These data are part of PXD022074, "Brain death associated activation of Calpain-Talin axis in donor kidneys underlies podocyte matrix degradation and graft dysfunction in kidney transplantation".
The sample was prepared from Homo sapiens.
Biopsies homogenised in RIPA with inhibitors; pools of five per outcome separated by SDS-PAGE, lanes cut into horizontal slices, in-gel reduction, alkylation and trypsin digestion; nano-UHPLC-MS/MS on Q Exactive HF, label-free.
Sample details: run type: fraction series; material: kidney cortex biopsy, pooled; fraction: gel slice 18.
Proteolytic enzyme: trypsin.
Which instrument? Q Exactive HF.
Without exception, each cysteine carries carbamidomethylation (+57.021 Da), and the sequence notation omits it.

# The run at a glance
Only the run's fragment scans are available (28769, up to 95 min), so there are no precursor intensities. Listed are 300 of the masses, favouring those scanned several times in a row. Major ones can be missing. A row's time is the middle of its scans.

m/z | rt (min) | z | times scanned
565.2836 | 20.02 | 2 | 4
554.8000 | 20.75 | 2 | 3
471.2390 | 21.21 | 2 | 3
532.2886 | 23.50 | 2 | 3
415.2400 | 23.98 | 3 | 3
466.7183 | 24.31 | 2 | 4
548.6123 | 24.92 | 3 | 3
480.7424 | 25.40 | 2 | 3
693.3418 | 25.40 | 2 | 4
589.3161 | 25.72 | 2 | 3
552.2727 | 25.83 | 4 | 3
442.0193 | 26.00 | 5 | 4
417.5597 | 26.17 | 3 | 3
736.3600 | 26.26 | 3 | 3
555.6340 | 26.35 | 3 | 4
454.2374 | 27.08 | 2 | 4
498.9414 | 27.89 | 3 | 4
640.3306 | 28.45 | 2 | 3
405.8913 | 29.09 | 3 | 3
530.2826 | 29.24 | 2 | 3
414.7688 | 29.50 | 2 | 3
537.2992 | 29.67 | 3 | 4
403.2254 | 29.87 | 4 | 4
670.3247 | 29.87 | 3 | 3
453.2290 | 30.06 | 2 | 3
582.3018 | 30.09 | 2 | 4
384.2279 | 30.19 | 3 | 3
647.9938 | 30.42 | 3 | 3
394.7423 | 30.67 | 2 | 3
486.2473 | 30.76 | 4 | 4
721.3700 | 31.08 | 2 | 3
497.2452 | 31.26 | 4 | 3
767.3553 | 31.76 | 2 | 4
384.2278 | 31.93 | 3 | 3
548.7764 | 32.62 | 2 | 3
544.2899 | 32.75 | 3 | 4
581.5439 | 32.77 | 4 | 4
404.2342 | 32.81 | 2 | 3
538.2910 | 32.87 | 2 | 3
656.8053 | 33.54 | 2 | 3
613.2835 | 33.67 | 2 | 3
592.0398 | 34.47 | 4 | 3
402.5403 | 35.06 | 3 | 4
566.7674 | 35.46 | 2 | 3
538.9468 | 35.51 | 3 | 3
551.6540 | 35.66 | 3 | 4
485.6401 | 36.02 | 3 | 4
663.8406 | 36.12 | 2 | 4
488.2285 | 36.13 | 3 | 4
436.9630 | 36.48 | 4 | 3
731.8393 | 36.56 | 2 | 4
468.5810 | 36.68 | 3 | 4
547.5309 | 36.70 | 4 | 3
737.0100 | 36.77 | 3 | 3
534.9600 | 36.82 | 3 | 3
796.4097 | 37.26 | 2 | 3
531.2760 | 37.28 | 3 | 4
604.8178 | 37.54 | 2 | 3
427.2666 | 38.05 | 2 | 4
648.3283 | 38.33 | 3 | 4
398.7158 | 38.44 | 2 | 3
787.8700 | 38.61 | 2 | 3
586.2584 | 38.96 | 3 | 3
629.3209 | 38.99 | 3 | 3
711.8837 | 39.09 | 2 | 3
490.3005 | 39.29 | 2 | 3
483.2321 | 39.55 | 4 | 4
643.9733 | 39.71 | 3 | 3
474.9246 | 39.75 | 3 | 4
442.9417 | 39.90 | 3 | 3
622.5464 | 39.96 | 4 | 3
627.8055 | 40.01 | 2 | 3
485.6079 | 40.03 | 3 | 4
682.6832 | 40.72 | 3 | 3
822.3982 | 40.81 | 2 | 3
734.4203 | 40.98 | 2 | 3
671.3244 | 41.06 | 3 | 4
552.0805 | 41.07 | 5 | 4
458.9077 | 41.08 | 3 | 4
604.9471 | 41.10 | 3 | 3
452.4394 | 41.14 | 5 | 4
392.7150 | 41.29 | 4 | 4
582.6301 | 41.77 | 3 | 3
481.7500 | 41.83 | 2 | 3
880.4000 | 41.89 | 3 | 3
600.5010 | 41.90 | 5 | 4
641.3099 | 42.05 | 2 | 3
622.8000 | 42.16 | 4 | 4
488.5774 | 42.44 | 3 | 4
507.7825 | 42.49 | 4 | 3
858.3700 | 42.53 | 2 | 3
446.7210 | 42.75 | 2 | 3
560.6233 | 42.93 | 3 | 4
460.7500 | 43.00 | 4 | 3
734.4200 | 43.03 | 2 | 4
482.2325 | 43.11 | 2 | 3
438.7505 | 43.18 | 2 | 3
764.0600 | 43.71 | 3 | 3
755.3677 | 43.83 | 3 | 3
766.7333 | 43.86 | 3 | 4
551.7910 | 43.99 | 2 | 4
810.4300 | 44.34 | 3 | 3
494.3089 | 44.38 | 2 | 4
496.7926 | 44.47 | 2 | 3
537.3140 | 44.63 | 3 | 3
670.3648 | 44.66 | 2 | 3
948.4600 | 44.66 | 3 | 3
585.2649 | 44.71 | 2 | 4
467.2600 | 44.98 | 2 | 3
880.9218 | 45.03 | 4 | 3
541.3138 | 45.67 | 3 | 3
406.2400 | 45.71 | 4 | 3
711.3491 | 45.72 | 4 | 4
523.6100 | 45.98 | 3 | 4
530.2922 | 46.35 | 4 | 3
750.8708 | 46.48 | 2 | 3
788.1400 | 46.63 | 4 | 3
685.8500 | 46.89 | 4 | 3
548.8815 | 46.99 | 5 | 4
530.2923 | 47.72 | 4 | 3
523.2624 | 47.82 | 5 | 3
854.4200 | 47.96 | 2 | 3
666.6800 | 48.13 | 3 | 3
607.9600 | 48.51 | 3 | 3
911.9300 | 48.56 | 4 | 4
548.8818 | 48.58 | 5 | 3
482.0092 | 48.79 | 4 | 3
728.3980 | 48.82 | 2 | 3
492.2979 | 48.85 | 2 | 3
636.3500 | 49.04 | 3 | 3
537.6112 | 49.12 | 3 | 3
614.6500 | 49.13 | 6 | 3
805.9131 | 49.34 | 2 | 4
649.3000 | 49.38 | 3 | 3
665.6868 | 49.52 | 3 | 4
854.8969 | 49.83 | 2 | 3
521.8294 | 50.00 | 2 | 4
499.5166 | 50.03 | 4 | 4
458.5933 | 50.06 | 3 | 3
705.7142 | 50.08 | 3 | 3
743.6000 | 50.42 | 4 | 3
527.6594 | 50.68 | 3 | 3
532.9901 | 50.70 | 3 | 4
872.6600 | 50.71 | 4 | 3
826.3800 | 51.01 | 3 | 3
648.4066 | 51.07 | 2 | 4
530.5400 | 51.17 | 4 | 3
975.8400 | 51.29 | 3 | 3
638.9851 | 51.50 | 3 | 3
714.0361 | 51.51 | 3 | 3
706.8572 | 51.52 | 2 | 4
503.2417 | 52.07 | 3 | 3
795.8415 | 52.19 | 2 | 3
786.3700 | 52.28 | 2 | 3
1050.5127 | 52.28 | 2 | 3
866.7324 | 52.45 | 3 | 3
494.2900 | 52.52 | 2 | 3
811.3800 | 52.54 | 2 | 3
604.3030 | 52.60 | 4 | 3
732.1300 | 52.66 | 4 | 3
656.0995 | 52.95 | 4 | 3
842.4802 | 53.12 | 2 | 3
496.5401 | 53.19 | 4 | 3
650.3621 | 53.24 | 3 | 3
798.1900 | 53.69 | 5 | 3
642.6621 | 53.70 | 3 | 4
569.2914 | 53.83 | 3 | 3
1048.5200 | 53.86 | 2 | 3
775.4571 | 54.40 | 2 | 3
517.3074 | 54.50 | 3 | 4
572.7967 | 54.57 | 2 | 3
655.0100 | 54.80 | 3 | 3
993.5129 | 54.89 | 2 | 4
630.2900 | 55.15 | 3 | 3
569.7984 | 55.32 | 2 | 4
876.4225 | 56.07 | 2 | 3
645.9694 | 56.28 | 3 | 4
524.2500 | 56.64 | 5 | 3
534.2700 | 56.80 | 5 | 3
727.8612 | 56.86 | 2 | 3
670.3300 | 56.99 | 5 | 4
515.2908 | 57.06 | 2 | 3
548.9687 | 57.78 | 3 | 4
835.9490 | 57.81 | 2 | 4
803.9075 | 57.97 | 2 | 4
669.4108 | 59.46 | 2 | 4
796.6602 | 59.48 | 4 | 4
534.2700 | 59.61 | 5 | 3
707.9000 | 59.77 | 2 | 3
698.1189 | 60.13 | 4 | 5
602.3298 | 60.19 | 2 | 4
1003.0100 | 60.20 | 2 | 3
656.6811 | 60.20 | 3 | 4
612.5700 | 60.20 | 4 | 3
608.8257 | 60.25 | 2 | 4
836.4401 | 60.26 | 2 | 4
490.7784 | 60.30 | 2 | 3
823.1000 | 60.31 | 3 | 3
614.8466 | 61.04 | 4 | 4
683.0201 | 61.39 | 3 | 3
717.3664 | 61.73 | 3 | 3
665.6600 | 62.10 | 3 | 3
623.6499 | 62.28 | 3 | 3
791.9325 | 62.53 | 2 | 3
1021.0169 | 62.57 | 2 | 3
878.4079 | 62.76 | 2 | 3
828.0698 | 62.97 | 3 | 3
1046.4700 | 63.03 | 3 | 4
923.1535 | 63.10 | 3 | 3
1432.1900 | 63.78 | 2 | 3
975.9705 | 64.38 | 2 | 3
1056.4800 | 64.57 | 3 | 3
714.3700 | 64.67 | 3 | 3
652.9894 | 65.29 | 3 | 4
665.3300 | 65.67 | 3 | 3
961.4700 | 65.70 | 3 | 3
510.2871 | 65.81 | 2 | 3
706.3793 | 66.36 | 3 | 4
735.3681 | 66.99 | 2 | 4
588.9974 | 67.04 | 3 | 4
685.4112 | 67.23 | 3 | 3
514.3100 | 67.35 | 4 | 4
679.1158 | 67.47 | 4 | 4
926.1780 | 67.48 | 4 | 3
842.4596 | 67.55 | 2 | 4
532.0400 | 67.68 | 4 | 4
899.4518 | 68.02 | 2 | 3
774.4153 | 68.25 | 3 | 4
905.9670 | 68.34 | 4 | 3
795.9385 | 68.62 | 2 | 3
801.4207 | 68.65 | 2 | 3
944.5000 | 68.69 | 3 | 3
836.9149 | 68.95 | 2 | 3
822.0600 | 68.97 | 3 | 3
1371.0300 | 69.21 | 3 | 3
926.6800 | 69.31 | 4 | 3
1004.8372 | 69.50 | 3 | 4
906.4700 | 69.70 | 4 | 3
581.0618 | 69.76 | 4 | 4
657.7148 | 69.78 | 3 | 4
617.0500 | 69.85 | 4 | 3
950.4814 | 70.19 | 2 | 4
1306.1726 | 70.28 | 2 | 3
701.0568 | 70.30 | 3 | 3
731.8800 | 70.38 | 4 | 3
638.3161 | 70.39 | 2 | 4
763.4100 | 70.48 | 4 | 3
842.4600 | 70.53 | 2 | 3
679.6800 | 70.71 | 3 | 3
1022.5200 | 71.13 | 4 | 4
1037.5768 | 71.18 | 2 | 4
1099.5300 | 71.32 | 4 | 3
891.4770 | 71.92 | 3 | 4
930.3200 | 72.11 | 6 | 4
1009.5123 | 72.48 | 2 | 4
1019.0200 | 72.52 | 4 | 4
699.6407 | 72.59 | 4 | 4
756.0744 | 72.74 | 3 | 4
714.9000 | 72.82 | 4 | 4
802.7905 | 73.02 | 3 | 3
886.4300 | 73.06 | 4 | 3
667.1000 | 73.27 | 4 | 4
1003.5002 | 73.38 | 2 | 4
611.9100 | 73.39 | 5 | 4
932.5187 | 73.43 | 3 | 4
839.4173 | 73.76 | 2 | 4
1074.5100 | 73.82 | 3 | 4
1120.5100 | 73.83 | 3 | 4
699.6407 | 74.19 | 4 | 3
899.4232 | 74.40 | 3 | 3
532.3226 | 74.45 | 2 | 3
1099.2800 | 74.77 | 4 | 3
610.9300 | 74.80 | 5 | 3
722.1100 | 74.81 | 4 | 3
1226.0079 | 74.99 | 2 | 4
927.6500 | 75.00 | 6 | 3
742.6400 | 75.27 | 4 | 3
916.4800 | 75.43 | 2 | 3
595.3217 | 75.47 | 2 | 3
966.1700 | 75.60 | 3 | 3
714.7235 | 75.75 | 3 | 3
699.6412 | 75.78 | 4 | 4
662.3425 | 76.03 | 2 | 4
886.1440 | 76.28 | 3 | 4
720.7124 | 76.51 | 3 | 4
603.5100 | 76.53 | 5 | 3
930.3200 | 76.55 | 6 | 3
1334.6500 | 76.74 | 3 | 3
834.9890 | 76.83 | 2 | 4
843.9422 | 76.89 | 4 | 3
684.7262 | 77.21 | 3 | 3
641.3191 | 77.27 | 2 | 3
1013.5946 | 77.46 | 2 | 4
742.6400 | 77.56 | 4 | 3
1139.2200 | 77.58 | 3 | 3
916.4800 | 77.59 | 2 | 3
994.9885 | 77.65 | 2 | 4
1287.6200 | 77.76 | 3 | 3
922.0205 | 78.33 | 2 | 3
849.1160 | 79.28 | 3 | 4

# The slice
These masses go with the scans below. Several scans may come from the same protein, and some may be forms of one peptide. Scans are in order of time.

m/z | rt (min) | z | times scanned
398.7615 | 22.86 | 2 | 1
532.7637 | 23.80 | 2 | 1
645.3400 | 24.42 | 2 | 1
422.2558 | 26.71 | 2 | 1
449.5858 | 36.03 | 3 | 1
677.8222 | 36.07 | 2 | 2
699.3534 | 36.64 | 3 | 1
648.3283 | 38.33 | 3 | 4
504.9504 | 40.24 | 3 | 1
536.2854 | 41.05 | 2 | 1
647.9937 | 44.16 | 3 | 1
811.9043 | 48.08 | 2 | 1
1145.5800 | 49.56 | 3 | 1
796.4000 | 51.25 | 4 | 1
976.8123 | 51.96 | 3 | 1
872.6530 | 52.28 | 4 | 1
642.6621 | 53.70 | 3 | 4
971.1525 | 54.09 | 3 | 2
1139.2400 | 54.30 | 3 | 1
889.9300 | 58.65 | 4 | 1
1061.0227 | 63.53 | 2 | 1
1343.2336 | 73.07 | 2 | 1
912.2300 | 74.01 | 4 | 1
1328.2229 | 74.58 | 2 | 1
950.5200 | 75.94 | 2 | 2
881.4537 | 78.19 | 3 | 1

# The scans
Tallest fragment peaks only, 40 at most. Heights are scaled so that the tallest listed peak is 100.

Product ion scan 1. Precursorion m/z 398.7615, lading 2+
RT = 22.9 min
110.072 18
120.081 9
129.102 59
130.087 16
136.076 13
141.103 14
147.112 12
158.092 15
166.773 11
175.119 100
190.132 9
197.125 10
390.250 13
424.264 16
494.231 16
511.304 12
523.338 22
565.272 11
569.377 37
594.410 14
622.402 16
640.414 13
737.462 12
ID: RAPVVVR [confident, 98%]
Source protein: Winged helix repair factor 1 (WHR1, P49842)
Identified fragments:
y1-NH3	158.092
y1	175.119
p-NH3 2+	390.250
b4	424.264
b5	523.338
y5	569.377
a6	594.410
b6	622.402
y6	640.414

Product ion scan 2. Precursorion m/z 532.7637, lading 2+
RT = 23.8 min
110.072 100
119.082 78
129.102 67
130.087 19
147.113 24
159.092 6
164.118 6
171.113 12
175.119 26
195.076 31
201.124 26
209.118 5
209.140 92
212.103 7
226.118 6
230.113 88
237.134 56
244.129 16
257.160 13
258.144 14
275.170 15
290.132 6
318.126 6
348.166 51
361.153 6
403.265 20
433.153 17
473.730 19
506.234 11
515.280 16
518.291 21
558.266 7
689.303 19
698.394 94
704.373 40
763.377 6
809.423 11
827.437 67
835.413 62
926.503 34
ID: TQMWDKQK [confident, 99%]
Source protein: Transmembrane emp24 domain-containing protein 4 (TMED4, Q7Z7H5)
Identified fragments:
y1-H2O	129.102
y1-NH3	130.087
y1	147.113
imm W	159.092
b2-H2O	212.103
b2	230.113
y2-H2O	257.160
y2-NH3	258.144
y2	275.170
b3	361.153
y3	403.265
internal MWD	433.153
y7-NH3 2+	473.730
y4	518.291
internal WDKQ	558.266
y5	704.373
y6	835.413

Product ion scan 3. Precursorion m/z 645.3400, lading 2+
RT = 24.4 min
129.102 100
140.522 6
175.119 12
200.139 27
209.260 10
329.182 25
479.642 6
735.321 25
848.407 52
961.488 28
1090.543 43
ID: AKEILTNEESR [confident, 99%]
Source protein: DnaJ homolog subfamily C member 12 (DNAJC12, Q9UKB3)
Identified fragments:
y1	175.119
b2	200.139
b3	329.182
y6	735.321
y7	848.407
y8	961.488
y9	1090.543

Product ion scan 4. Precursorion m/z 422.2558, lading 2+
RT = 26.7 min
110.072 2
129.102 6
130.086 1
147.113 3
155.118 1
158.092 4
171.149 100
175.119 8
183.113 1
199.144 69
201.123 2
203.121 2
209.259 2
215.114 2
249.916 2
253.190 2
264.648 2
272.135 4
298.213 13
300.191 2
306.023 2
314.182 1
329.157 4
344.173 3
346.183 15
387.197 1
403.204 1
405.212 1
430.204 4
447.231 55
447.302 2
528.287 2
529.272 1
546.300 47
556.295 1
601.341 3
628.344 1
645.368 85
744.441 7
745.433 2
ID: VVVVTGGGR [confident, 99%]
Source protein: L-fucose dehydrogenase (HSD17B14, Q9BPX1)
Identified fragments:
y1-NH3	158.092
a2	171.149
y1	175.119
internal VT-H2O	183.113
b2	199.144
internal VT	201.123
y2-NH3	215.114
y6-H2O 2+	264.648
y3-NH3	272.135
b3	298.213
internal VVT	300.191
y7-H2O 2+	314.182
y4-NH3	329.157
y4	346.183
y5-NH3	430.204
y5	447.231
y6-H2O	528.287
y6-NH3	529.272
y6	546.300
y7-NH3	628.344
y7	645.368
y8	744.441

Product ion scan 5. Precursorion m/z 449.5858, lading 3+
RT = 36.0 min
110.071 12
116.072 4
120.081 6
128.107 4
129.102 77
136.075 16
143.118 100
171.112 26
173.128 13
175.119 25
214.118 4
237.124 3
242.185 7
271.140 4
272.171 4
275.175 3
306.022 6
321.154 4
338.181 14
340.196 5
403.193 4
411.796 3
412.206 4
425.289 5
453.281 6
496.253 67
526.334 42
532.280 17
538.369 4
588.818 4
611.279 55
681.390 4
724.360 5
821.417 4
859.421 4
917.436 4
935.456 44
ID: AVLKGGPLDGTYR [confident, 99%]
Source protein: Carbonic anhydrase 2 (CA2, P00918)
Identified fragments:
imm Y	136.075
a2	143.118
b2	171.112
y1	175.119
internal LK	242.185
y2-NH3	321.154
y2	338.181
internal KGGP	340.196
y4	496.253
b6	526.334
y10 2+	532.280
y11 2+	588.818
y5	611.279
y6	724.360
y7	821.417
y9-H2O	917.436
y9	935.456

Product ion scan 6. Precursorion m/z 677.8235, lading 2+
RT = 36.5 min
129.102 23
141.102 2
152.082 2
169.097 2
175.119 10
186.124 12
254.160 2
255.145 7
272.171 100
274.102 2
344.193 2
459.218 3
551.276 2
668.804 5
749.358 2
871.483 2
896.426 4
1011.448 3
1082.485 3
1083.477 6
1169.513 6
ID: GKSADFTNFDPR [confident, 99%]
Source protein: Carbonic anhydrase 2 (CA2, P00918)
Identified fragments:
b2-NH3	169.097
y1	175.119
b2	186.124
y2-H2O	254.160
b3-H2O	255.145
y2	272.171
internal SAD	274.102
b4	344.193
b5	459.218
y6	749.358
y7	896.426
y8	1011.448
y9	1082.485
b10	1083.477
y10	1169.513

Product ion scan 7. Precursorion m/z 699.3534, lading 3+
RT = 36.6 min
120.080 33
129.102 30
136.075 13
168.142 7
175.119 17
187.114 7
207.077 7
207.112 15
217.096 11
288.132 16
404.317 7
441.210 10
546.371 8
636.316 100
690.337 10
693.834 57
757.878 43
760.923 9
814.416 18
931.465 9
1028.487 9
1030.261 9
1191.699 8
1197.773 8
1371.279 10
ID: FSAYIKN(deam)SRPEANEALER [probable, 90%]
Source protein: Chloride intracellular channel protein 4 (CLIC4, Q9Y696)
Identified fragments:
imm F	120.080
imm Y	136.075
y1	175.119
a2	207.112
b2-H2O	217.096
b3-H2O	288.132
y11 2+	636.316
y12 2+	693.834
y13 2+	757.878
y14 2+	814.416
y8	931.465
y9	1028.487

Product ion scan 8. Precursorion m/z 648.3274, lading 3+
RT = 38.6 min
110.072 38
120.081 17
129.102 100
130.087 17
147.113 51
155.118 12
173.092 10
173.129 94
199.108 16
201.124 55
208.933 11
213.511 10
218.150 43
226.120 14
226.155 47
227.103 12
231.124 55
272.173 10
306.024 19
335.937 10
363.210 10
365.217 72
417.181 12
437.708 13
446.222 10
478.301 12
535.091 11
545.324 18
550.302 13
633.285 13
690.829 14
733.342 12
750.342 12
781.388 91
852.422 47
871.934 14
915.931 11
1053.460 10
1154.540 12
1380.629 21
ID: LSPKHPESNTAGMDIFAK [confident, 99%]
Source protein: Chloride intracellular channel protein 4 (CLIC4, Q9Y696)
Identified fragments:
imm H	110.072
imm F	120.081
y1-H2O	129.102
y1-NH3	130.087
y1	147.113
internal TA	173.092
a2	173.129
internal PE-CO	199.108
b2	201.124
y2	218.150
internal PK	226.155
internal PE	227.103
internal PKH	363.210
y3	365.217
internal GMDI	417.181
y4	478.301
b5-H2O	545.324
y12-H2O 2+	633.285
y13 2+	690.829
b14 2+	733.342
y14-H2O 2+	750.342
y7	781.388
y8	852.422
y16 2+	871.934
y11	1154.540
y13	1380.629

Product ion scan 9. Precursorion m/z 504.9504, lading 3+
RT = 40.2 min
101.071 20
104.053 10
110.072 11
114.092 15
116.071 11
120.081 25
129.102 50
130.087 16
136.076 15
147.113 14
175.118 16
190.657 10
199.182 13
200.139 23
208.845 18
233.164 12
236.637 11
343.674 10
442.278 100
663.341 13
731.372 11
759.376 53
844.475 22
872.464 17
ID: ATIREGMLAQPLGR [likely, 75%]
Source protein: L-fucose dehydrogenase (HSD17B14, Q9BPX1), if the peptide is right
Identified fragments:
imm Q	101.071
imm M	104.053
y1	175.118
b4	442.278
b7	759.376
a8	844.475
b8	872.464

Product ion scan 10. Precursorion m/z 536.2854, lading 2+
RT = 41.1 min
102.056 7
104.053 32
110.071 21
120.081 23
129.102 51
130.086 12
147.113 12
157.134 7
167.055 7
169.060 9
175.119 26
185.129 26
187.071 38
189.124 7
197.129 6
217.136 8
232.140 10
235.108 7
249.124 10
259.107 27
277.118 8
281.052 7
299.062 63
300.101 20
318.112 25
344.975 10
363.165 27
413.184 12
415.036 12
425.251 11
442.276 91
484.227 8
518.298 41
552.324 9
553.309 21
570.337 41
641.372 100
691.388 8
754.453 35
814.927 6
ID: EGMLAQPLGR [confident, 99%]
Source protein: L-fucose dehydrogenase (HSD17B14, Q9BPX1)
Identified fragments:
a1	102.056
imm M	104.053
internal LA-CO	157.134
b2-H2O	169.060
y1	175.119
internal LA	185.129
b2	187.071
y2	232.140
b3-H2O	300.101
b3	318.112
b4-H2O	413.184
y4-NH3	425.251
y4	442.276
y5-NH3	553.309
y5	570.337
y6	641.372
y7	754.453

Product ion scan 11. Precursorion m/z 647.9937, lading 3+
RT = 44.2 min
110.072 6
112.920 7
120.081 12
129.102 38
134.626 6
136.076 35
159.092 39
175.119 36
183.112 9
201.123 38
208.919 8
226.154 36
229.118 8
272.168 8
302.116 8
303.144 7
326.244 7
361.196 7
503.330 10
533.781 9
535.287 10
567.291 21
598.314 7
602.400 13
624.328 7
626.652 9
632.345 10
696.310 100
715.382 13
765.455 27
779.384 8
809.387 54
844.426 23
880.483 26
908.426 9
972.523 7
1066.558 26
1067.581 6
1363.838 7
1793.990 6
ID: YRNFDIPKEM(ox)TGIWR [confident, 99%]
Source protein: Chloride intracellular channel protein 4 (CLIC4, Q9Y696)
Identified fragments:
imm F	120.081
imm Y	136.076
imm W	159.092
y1	175.119
internal DI-CO	201.123
internal PK	226.154
internal DI	229.118
b2-NH3	303.144
y2	361.196
y9-CH4SO 2+	535.287
y9 2+	567.291
y5	632.345
b5	696.310
y6-CH4SO	715.382
y6	779.384
b6	809.387
y7-CH4SO	844.426
y7	908.426
y8-CH4SO	972.523

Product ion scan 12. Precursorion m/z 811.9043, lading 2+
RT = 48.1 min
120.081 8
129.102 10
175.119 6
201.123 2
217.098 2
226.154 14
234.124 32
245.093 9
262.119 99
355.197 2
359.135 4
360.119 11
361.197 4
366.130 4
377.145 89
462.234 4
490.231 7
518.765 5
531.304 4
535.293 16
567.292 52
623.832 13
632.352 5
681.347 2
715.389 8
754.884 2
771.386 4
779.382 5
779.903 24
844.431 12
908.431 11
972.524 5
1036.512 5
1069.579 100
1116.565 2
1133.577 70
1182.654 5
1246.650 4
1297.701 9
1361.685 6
Relative to scan 11, this peptide measures about 319.17 Da lighter. The peaks in common include scan 11's y1, y2, y5, y6, y7 and y9 2+. Moved by the same mass: scan 11's b5 to 377.145 (b3 here), b6 to 490.231 (b4 here).
ID: NFDIPKEM(ox)TGIWR [confident, 99%]
Source protein: Chloride intracellular channel protein 4 (CLIC4, Q9Y696)
Identified fragments:
imm F	120.081
y1	175.119
internal PK	226.154
a2	234.124
b2-NH3	245.093
b2	262.119
internal PKE	355.197
b3-H2O	359.135
b3-NH3	360.119
y2	361.197
b3	377.145
a4	462.234
b4	490.231
y8 2+	518.765
y4	531.304
y9-CH4SO 2+	535.293
y9 2+	567.292
y10 2+	623.832
y5	632.352
y11 2+	681.347
y6-CH4SO	715.389
y12 2+	754.884
y6	779.382
p-CH4SO 2+	779.903
b7	844.431
y7	908.431
y8-CH4SO	972.524
y8	1036.512
y9-CH4SO	1069.579
y9-NH3	1116.565
y9	1133.577
y10	1246.650
y11	1361.685

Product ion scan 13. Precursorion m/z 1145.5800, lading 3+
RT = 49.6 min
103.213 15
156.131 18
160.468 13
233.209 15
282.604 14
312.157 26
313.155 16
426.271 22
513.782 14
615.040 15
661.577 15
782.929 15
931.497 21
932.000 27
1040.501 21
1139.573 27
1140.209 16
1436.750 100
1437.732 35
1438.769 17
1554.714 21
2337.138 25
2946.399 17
ID: QSPVDIDTHTAKYDPSLKPLSVSYDQATSLR via the M+2 peak [possible, 50%] or Q(deam)SPVDIDTHTAKYDPSLKPLSVSYDQATSLR via the M+1 peak [unlikely, 10%]
Either deamidation, or the instrument picked a heavier isotope.
Source protein: Carbonic anhydrase 2 (CA2, P00918), if the peptide is right
Identified fragments for the leading candidate:
internal PVD	312.157
b3	313.155
internal PSLK	426.271
y14 2+	782.929
y17 2+	931.497
y17 2+ iso1	932.000
y9	1040.501
y10	1139.573
y13	1436.750
b14-NH3	1554.714

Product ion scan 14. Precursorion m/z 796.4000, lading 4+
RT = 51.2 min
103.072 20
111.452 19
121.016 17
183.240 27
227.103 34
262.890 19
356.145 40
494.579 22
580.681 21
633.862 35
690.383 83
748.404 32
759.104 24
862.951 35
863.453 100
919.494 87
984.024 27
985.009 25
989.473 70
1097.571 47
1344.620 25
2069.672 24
ID: KLNFNGEGEPEELMVDNWRPAQPLKN(deam)R [possible, 40%] or KLNFNGEGEPEELMVDNWRPAQ(deam)PLKNR [unlikely, 10%] or KLNFNGEGEPEELMVDN(deam)WRPAQPLKNR [unlikely, 5%]
Too few site-determining ions to place the modification firmly.
Source protein: Carbonic anhydrase 2 (CA2, P00918), if the peptide is right
Identified fragments for the leading candidate:
y10 2+	633.862
y12 2+	748.404
y14 2+	863.453
b9	989.473
y18 2+	1097.571
b12	1344.620

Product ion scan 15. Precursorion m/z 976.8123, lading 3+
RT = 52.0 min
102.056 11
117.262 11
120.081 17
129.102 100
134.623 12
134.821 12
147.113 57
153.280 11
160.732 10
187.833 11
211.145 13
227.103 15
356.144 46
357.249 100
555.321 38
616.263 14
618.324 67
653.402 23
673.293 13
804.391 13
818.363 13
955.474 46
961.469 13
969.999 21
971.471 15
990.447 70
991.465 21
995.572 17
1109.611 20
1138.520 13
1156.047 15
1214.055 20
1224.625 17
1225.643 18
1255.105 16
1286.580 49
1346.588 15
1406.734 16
ID: KLNFN(deam)GEGEPEELM(ox)VDNWRPAQPLK [probable, 85%] or KLN(deam)FNGEGEPEELM(ox)VDNWRPAQPLK [unlikely, 5%]
Too few site-determining ions to place the modification firmly.
Source protein: Carbonic anhydrase 2 (CA2, P00918)
Identified fragments for the leading candidate:
imm E	102.056
imm F	120.081
y1-H2O	129.102
y1	147.113
internal PL	211.145
internal EP	227.103
internal EPE	356.144
y3	357.249
y9 2+	555.321
internal PEELM(ox)	616.263
b5	618.324
y6	653.402
b12 2+	673.293
b7	804.391
p-CH4SO 3+	955.474
y16-NH3 2+	961.469
y16 2+	969.999
b9	990.447
y8	995.572
y9	1109.611
b19 2+	1138.520
y20 2+	1156.047
b21-NH3 2+	1214.055
y10	1224.625
b22 2+	1286.580

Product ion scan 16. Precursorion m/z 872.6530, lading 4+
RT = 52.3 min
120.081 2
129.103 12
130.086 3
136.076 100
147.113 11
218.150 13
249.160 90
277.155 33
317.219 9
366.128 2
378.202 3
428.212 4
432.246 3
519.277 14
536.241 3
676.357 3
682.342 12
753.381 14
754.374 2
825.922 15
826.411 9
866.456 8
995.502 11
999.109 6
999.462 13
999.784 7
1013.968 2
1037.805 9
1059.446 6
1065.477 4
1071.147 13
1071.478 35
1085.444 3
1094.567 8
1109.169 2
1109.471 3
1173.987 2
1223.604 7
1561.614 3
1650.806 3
ID: YLTNAYSRDEFTN(deam)TCPSDKEVEIAYSDVAK [likely, 75%] or YLTNAYSRDEFTNTCPSDKEVEIAYSDVAK via the M+1 peak [unlikely, 10%] or YLTN(deam)AYSRDEFTNTCPSDKEVEIAYSDVAK [unlikely, 10%]
Source protein: Chloride intracellular channel protein 4 (CLIC4, Q9Y696)
Identified fragments for the leading candidate:
imm F	120.081
y1-H2O	129.103
y1-NH3	130.086
imm Y	136.076
y1	147.113
y2	218.150
a2	249.160
b2	277.155
y3	317.219
internal YSD	366.128
b3	378.202
internal PSDK	428.212
y4	432.246
y5	519.277
y12 2+	676.357
y6	682.342
y7	753.381
y15 2+	825.922
y8	866.456
y9	995.502
y26 3+	999.462
y18 2+	1013.968
y28 3+	1071.147
y28 3+ iso1	1071.478
y10	1094.567
y11	1223.604
y15	1650.806

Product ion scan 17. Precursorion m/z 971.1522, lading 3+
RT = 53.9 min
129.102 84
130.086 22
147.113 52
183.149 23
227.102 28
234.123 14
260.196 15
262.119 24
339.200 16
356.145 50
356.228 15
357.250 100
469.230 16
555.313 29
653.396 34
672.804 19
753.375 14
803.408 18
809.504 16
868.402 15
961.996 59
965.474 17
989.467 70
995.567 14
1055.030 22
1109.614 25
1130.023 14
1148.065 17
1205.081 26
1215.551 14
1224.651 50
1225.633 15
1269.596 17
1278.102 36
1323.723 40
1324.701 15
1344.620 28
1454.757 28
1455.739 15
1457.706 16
Compared with scan 15, the neutral mass is about 16.98 Da lighter. The peaks in common include that scan's y1, y3, y6, y8, y9, y9 2+ and y10. Moved by the same mass, divided by the ion's charge: scan 15's b19 2+ to 1130.023, b22 2+ to 1278.102.
ID: KLNFNGEGEPEELMVDNWRPAQPLK [confident, 99%]
Source protein: Carbonic anhydrase 2 (CA2, P00918)
Identified fragments:
y1-H2O	129.102
y1-NH3	130.086
y1	147.113
internal EP	227.102
internal NF-CO	234.123
y2	260.196
internal NF	262.119
b3-NH3	339.200
internal EPE	356.145
b3	356.228
y3	357.250
internal PEEL	469.230
y9 2+	555.313
y6	653.396
b12 2+	672.804
b7	803.408
y7	809.504
y16 2+	961.996
p-NH3 3+	965.474
b9	989.467
y8	995.567
y18 2+	1055.030
y9	1109.614
b19 2+	1130.023
y20 2+	1148.065
y21 2+	1205.081
b11	1215.551
y10	1224.651
b22-NH3 2+	1269.596
b22 2+	1278.102
y11	1323.723
b12	1344.620
y12	1454.757
b13	1457.706

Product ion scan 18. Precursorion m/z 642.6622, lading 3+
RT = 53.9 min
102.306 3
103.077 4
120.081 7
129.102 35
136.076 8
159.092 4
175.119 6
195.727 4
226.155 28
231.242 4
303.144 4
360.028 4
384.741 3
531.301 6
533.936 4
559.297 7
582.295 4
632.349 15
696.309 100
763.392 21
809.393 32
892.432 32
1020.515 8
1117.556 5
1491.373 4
Relative to scan 11, the neutral mass is about 15.99 Da lighter. Shared peaks include scan 11's b5, b6, y1 and y5. Shifted by that mass, divided by the ion's charge: scan 11's y6 to 763.392, y7 to 892.432, y9 2+ to 559.297.
ID: YRNFDIPKEMTGIWR [confident, 99%]
Source protein: Chloride intracellular channel protein 4 (CLIC4, Q9Y696)
Identified fragments:
imm F	120.081
imm Y	136.076
imm W	159.092
y1	175.119
internal PK	226.155
b2-NH3	303.144
y4	531.301
y9 2+	559.297
b9 2+	582.295
y5	632.349
b5	696.309
y6	763.392
b6	809.393
y7	892.432

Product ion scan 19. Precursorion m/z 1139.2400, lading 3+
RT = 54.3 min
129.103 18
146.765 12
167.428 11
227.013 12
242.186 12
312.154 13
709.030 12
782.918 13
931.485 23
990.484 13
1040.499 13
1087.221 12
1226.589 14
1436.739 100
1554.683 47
ID: (pyro)-QSPVDIDTHTAKYDPSLKPLSVSYDQATSLR [possible, 60%]
Source protein: Carbonic anhydrase 2 (CA2, P00918), if the peptide is right
Identified fragments:
internal LK	242.186
internal PVD	312.154
y14 2+	782.918
b18 2+	990.484
y9	1040.499
y11	1226.589
y13	1436.739
b14	1554.683

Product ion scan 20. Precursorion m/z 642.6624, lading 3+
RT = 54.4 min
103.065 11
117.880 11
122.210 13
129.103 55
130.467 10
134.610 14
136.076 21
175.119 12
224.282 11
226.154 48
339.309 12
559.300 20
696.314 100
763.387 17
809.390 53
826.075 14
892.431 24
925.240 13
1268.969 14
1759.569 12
The same precursor as scan 18 and at about the same time. The peaks in common include that scan's b5, b6, y1, y6, y7 and y9 2+.
ID: YRNFDIPKEMTGIWR [probable, 90%]
Source protein: Chloride intracellular channel protein 4 (CLIC4, Q9Y696)
Identified fragments:
imm Y	136.076
y1	175.119
internal PK	226.154
y9 2+	559.300
b5	696.314
y6	763.387
b6	809.390
y7	892.431

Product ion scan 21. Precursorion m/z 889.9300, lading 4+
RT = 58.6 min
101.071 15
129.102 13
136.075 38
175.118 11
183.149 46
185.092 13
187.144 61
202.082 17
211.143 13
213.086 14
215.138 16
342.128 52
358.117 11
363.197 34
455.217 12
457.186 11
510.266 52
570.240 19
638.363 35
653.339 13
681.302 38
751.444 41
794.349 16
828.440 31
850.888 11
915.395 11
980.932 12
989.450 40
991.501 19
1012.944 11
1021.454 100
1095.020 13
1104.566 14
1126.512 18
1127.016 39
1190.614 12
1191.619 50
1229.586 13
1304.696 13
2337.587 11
ID: TLQKLDEYLNSPLPDEIDENSM(ox)EDIKFSTR [probable, 90%]
Source protein: Chloride intracellular channel protein 4 (CLIC4, Q9Y696)
Identified fragments:
imm Q	101.071
imm Y	136.075
y1	175.118
internal PL-CO	183.149
internal SP	185.092
a2	187.144
internal NS	202.082
internal PL	211.143
internal PD	213.086
b2	215.138
internal PDE	342.128
y3	363.197
y4	510.266
internal PDEID	570.240
y5	638.363
b11 2+	653.339
y17 3+	681.302
y6	751.444
y13 2+	794.349
b7	828.440
y14 2+	850.888
y17-CH4SO 2+	989.450
b8	991.501
y17-NH3 2+	1012.944
y17 2+	1021.454
y19 2+	1126.512
y19 2+ iso1	1127.016
y10	1229.586

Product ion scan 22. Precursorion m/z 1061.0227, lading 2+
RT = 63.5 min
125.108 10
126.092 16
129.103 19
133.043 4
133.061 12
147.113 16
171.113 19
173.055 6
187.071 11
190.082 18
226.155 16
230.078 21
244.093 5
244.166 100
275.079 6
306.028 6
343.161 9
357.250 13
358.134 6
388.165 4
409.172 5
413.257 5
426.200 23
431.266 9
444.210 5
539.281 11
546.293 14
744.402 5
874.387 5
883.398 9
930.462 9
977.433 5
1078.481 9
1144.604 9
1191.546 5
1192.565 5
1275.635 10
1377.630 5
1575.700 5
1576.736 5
ID: (ac)-KFLDGNEMTLADCNLLPK [probable, 85%]
Source protein: Chloride intracellular channel protein 4 (CLIC4, Q9Y696)
Identified fragments:
y1-H2O	129.103
imm C(cam)	133.043
y1	147.113
b1	171.113
internal DG	173.055
internal AD	187.071
y2-H2O	226.155
internal NE	244.093
y2	244.166
internal CN	275.079
y3	357.250
internal CNL	388.165
b3-H2O	413.257
b3	431.266
b4	546.293
y6	744.402
b15-NH3 2+	874.387
y8	930.462
b8	977.433
b9	1078.481
y10	1144.604
y11	1275.635
b12	1377.630

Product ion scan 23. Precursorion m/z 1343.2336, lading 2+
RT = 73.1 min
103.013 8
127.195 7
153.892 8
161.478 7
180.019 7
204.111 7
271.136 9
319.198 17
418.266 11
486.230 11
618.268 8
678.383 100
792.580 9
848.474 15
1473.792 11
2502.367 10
ID: SQGNVINISSLVGAIGQAQAVPYVATK [possible, 60%]
Source protein: L-fucose dehydrogenase (HSD17B14, Q9BPX1), if the peptide is right
Identified fragments:
y3	319.198
y4	418.266
b5	486.230
y6	678.383
y15	1473.792

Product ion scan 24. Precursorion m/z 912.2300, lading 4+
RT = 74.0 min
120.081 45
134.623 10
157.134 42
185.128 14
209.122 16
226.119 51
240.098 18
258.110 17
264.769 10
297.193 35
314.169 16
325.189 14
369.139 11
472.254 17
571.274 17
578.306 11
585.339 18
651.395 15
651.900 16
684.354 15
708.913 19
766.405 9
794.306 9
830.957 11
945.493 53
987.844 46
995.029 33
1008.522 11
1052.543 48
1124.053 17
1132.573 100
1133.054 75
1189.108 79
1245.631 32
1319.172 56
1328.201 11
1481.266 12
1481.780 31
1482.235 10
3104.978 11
ID: ALEQELPGAVFILCDVTQEDDVKTLVSETIRR via the M+1 peak [probable, 90%]
Source protein: L-fucose dehydrogenase (HSD17B14, Q9BPX1)
Identified fragments:
imm F	120.081
a2	157.134
b2	185.128
internal PGA	226.119
internal EQ-H2O	240.098
internal EQ	258.110
b3	314.169
internal PGAVF	472.254
b5	571.274
internal PGAVFI	585.339
y11 2+	651.395
y11 2+ iso1	651.900
b6	684.354
y12 2+	708.913
y14 2+	830.957
y16 2+	945.493
y26 3+	987.844
y17 2+	995.029
b10	1008.522
y18 2+	1052.543
y19-NH3 2+	1124.053
y19 2+	1132.573
y20 2+	1189.108
y21 2+	1245.631
y22 2+	1319.172
y26 2+	1481.266
y26 2+ iso1	1481.780

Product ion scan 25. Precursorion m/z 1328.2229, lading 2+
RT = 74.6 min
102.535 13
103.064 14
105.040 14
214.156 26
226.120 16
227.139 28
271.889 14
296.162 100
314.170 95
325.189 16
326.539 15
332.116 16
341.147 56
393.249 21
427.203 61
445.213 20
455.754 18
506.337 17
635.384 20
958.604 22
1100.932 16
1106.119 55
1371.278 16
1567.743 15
ID: (ac)-ALSMPLNGLKEEDKEPLIELFVK [probable, 90%]
Source protein: Chloride intracellular channel protein 4 (CLIC4, Q9Y696)
Identified fragments:
b2	227.139
b3-H2O	296.162
b3	314.170
internal PLN	325.189
y3	393.249
b4-H2O	427.203
b4	445.213
y4	506.337
y5	635.384
y8	958.604
y19 2+	1106.119

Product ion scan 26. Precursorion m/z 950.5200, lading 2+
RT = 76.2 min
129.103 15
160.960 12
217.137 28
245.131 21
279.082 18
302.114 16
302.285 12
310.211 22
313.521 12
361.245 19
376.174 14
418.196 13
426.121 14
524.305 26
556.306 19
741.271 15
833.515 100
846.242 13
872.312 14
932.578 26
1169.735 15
ID: no confident match

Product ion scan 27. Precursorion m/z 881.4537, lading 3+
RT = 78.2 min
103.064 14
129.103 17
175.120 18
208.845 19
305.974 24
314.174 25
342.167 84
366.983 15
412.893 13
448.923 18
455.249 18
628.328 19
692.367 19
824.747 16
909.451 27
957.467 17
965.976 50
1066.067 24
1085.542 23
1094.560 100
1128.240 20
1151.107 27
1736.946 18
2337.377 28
ID: (ac)-ADLLGSILSSMEKPPSLGDQETRR [probable, 90%]
Source protein: Sperm-associated antigen 7 (SPAG7, O75391)
Identified fragments:
y1	175.120
a3	314.174
b3	342.167
b4	455.249
y11 2+	628.328
y12 2+	692.367
y16 2+	909.451
y8-NH3	957.467
y17 2+	965.976
y20-H2O 2+	1085.542
y20 2+	1094.560
y21 2+	1151.107

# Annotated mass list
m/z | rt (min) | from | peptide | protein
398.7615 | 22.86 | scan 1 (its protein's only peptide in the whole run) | RAPVVVR | WHR1 (rests on one peptide)
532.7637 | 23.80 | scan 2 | TQMWDKQK | TMED4
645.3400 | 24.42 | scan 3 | AKEILTNEESR | DNAJC12
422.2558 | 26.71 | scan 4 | VVVVTGGGR | HSD17B14
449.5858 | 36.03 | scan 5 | AVLKGGPLDGTYR | CA2
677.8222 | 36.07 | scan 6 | GKSADFTNFDPR | CA2
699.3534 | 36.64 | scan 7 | FSAYIKN(deam)SRPEANEALER | CLIC4
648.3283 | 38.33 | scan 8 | LSPKHPESNTAGMDIFAK | CLIC4
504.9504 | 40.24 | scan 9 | ATIREGMLAQPLGR (uncertain) | HSD17B14, if the peptide is right
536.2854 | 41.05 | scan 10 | EGMLAQPLGR | HSD17B14
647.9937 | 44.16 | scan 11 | YRNFDIPKEM(ox)TGIWR | CLIC4
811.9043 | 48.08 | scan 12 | NFDIPKEM(ox)TGIWR | CLIC4
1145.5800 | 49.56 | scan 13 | QSPVDIDTHTAKYDPSLKPLSVSYDQATSLR via the M+2 peak (uncertain) | CA2, if the peptide is right
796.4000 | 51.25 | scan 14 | KLNFNGEGEPEELMVDNWRPAQPLKN(deam)R (only a guess) | CA2, if the peptide is right
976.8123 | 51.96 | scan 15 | KLNFN(deam)GEGEPEELM(ox)VDNWRPAQPLK (site uncertain) | CA2
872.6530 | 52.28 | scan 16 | YLTNAYSRDEFTN(deam)TCPSDKEVEIAYSDVAK (modification uncertain) | CLIC4
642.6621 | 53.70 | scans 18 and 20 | YRNFDIPKEMTGIWR | CLIC4
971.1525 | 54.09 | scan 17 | KLNFNGEGEPEELMVDNWRPAQPLK | CA2
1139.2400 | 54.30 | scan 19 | (pyro)-QSPVDIDTHTAKYDPSLKPLSVSYDQATSLR (uncertain) | CA2, if the peptide is right
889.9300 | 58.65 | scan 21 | TLQKLDEYLNSPLPDEIDENSM(ox)EDIKFSTR | CLIC4
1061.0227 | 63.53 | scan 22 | (ac)-KFLDGNEMTLADCNLLPK | CLIC4
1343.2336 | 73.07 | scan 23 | SQGNVINISSLVGAIGQAQAVPYVATK (uncertain) | HSD17B14, if the peptide is right
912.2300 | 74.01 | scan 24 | ALEQELPGAVFILCDVTQEDDVKTLVSETIRR via the M+1 peak | HSD17B14
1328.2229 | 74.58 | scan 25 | (ac)-ALSMPLNGLKEEDKEPLIELFVK | CLIC4
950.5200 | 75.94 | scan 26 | not assigned | -
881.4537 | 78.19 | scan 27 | (ac)-ADLLGSILSSMEKPPSLGDQETRR | SPAG7

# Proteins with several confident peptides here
- Scans 4, 10 and 24: 3 peptides of L-fucose dehydrogenase (HSD17B14, Q9BPX1). These scans cover residues 11-19, 48-79 and 208-217 of its 270 residues. Scans 9 and 23 may belong here too.
- Scans 5, 6, 15 and 17: 3 peptides of Carbonic anhydrase 2 (CA2, P00918). These scans cover residues 77-89, 170-181 and 227-251 of its 260 residues. Scans 13, 14 and 19 may belong here too.
- Scans 7, 8, 11, 12, 16, 18, 20, 21, 22 and 25: 8 peptides of Chloride intracellular channel protein 4 (CLIC4, Q9Y696). These scans cover residues 2-24, 107-142, 147-194 and 205-249 of its 253 residues.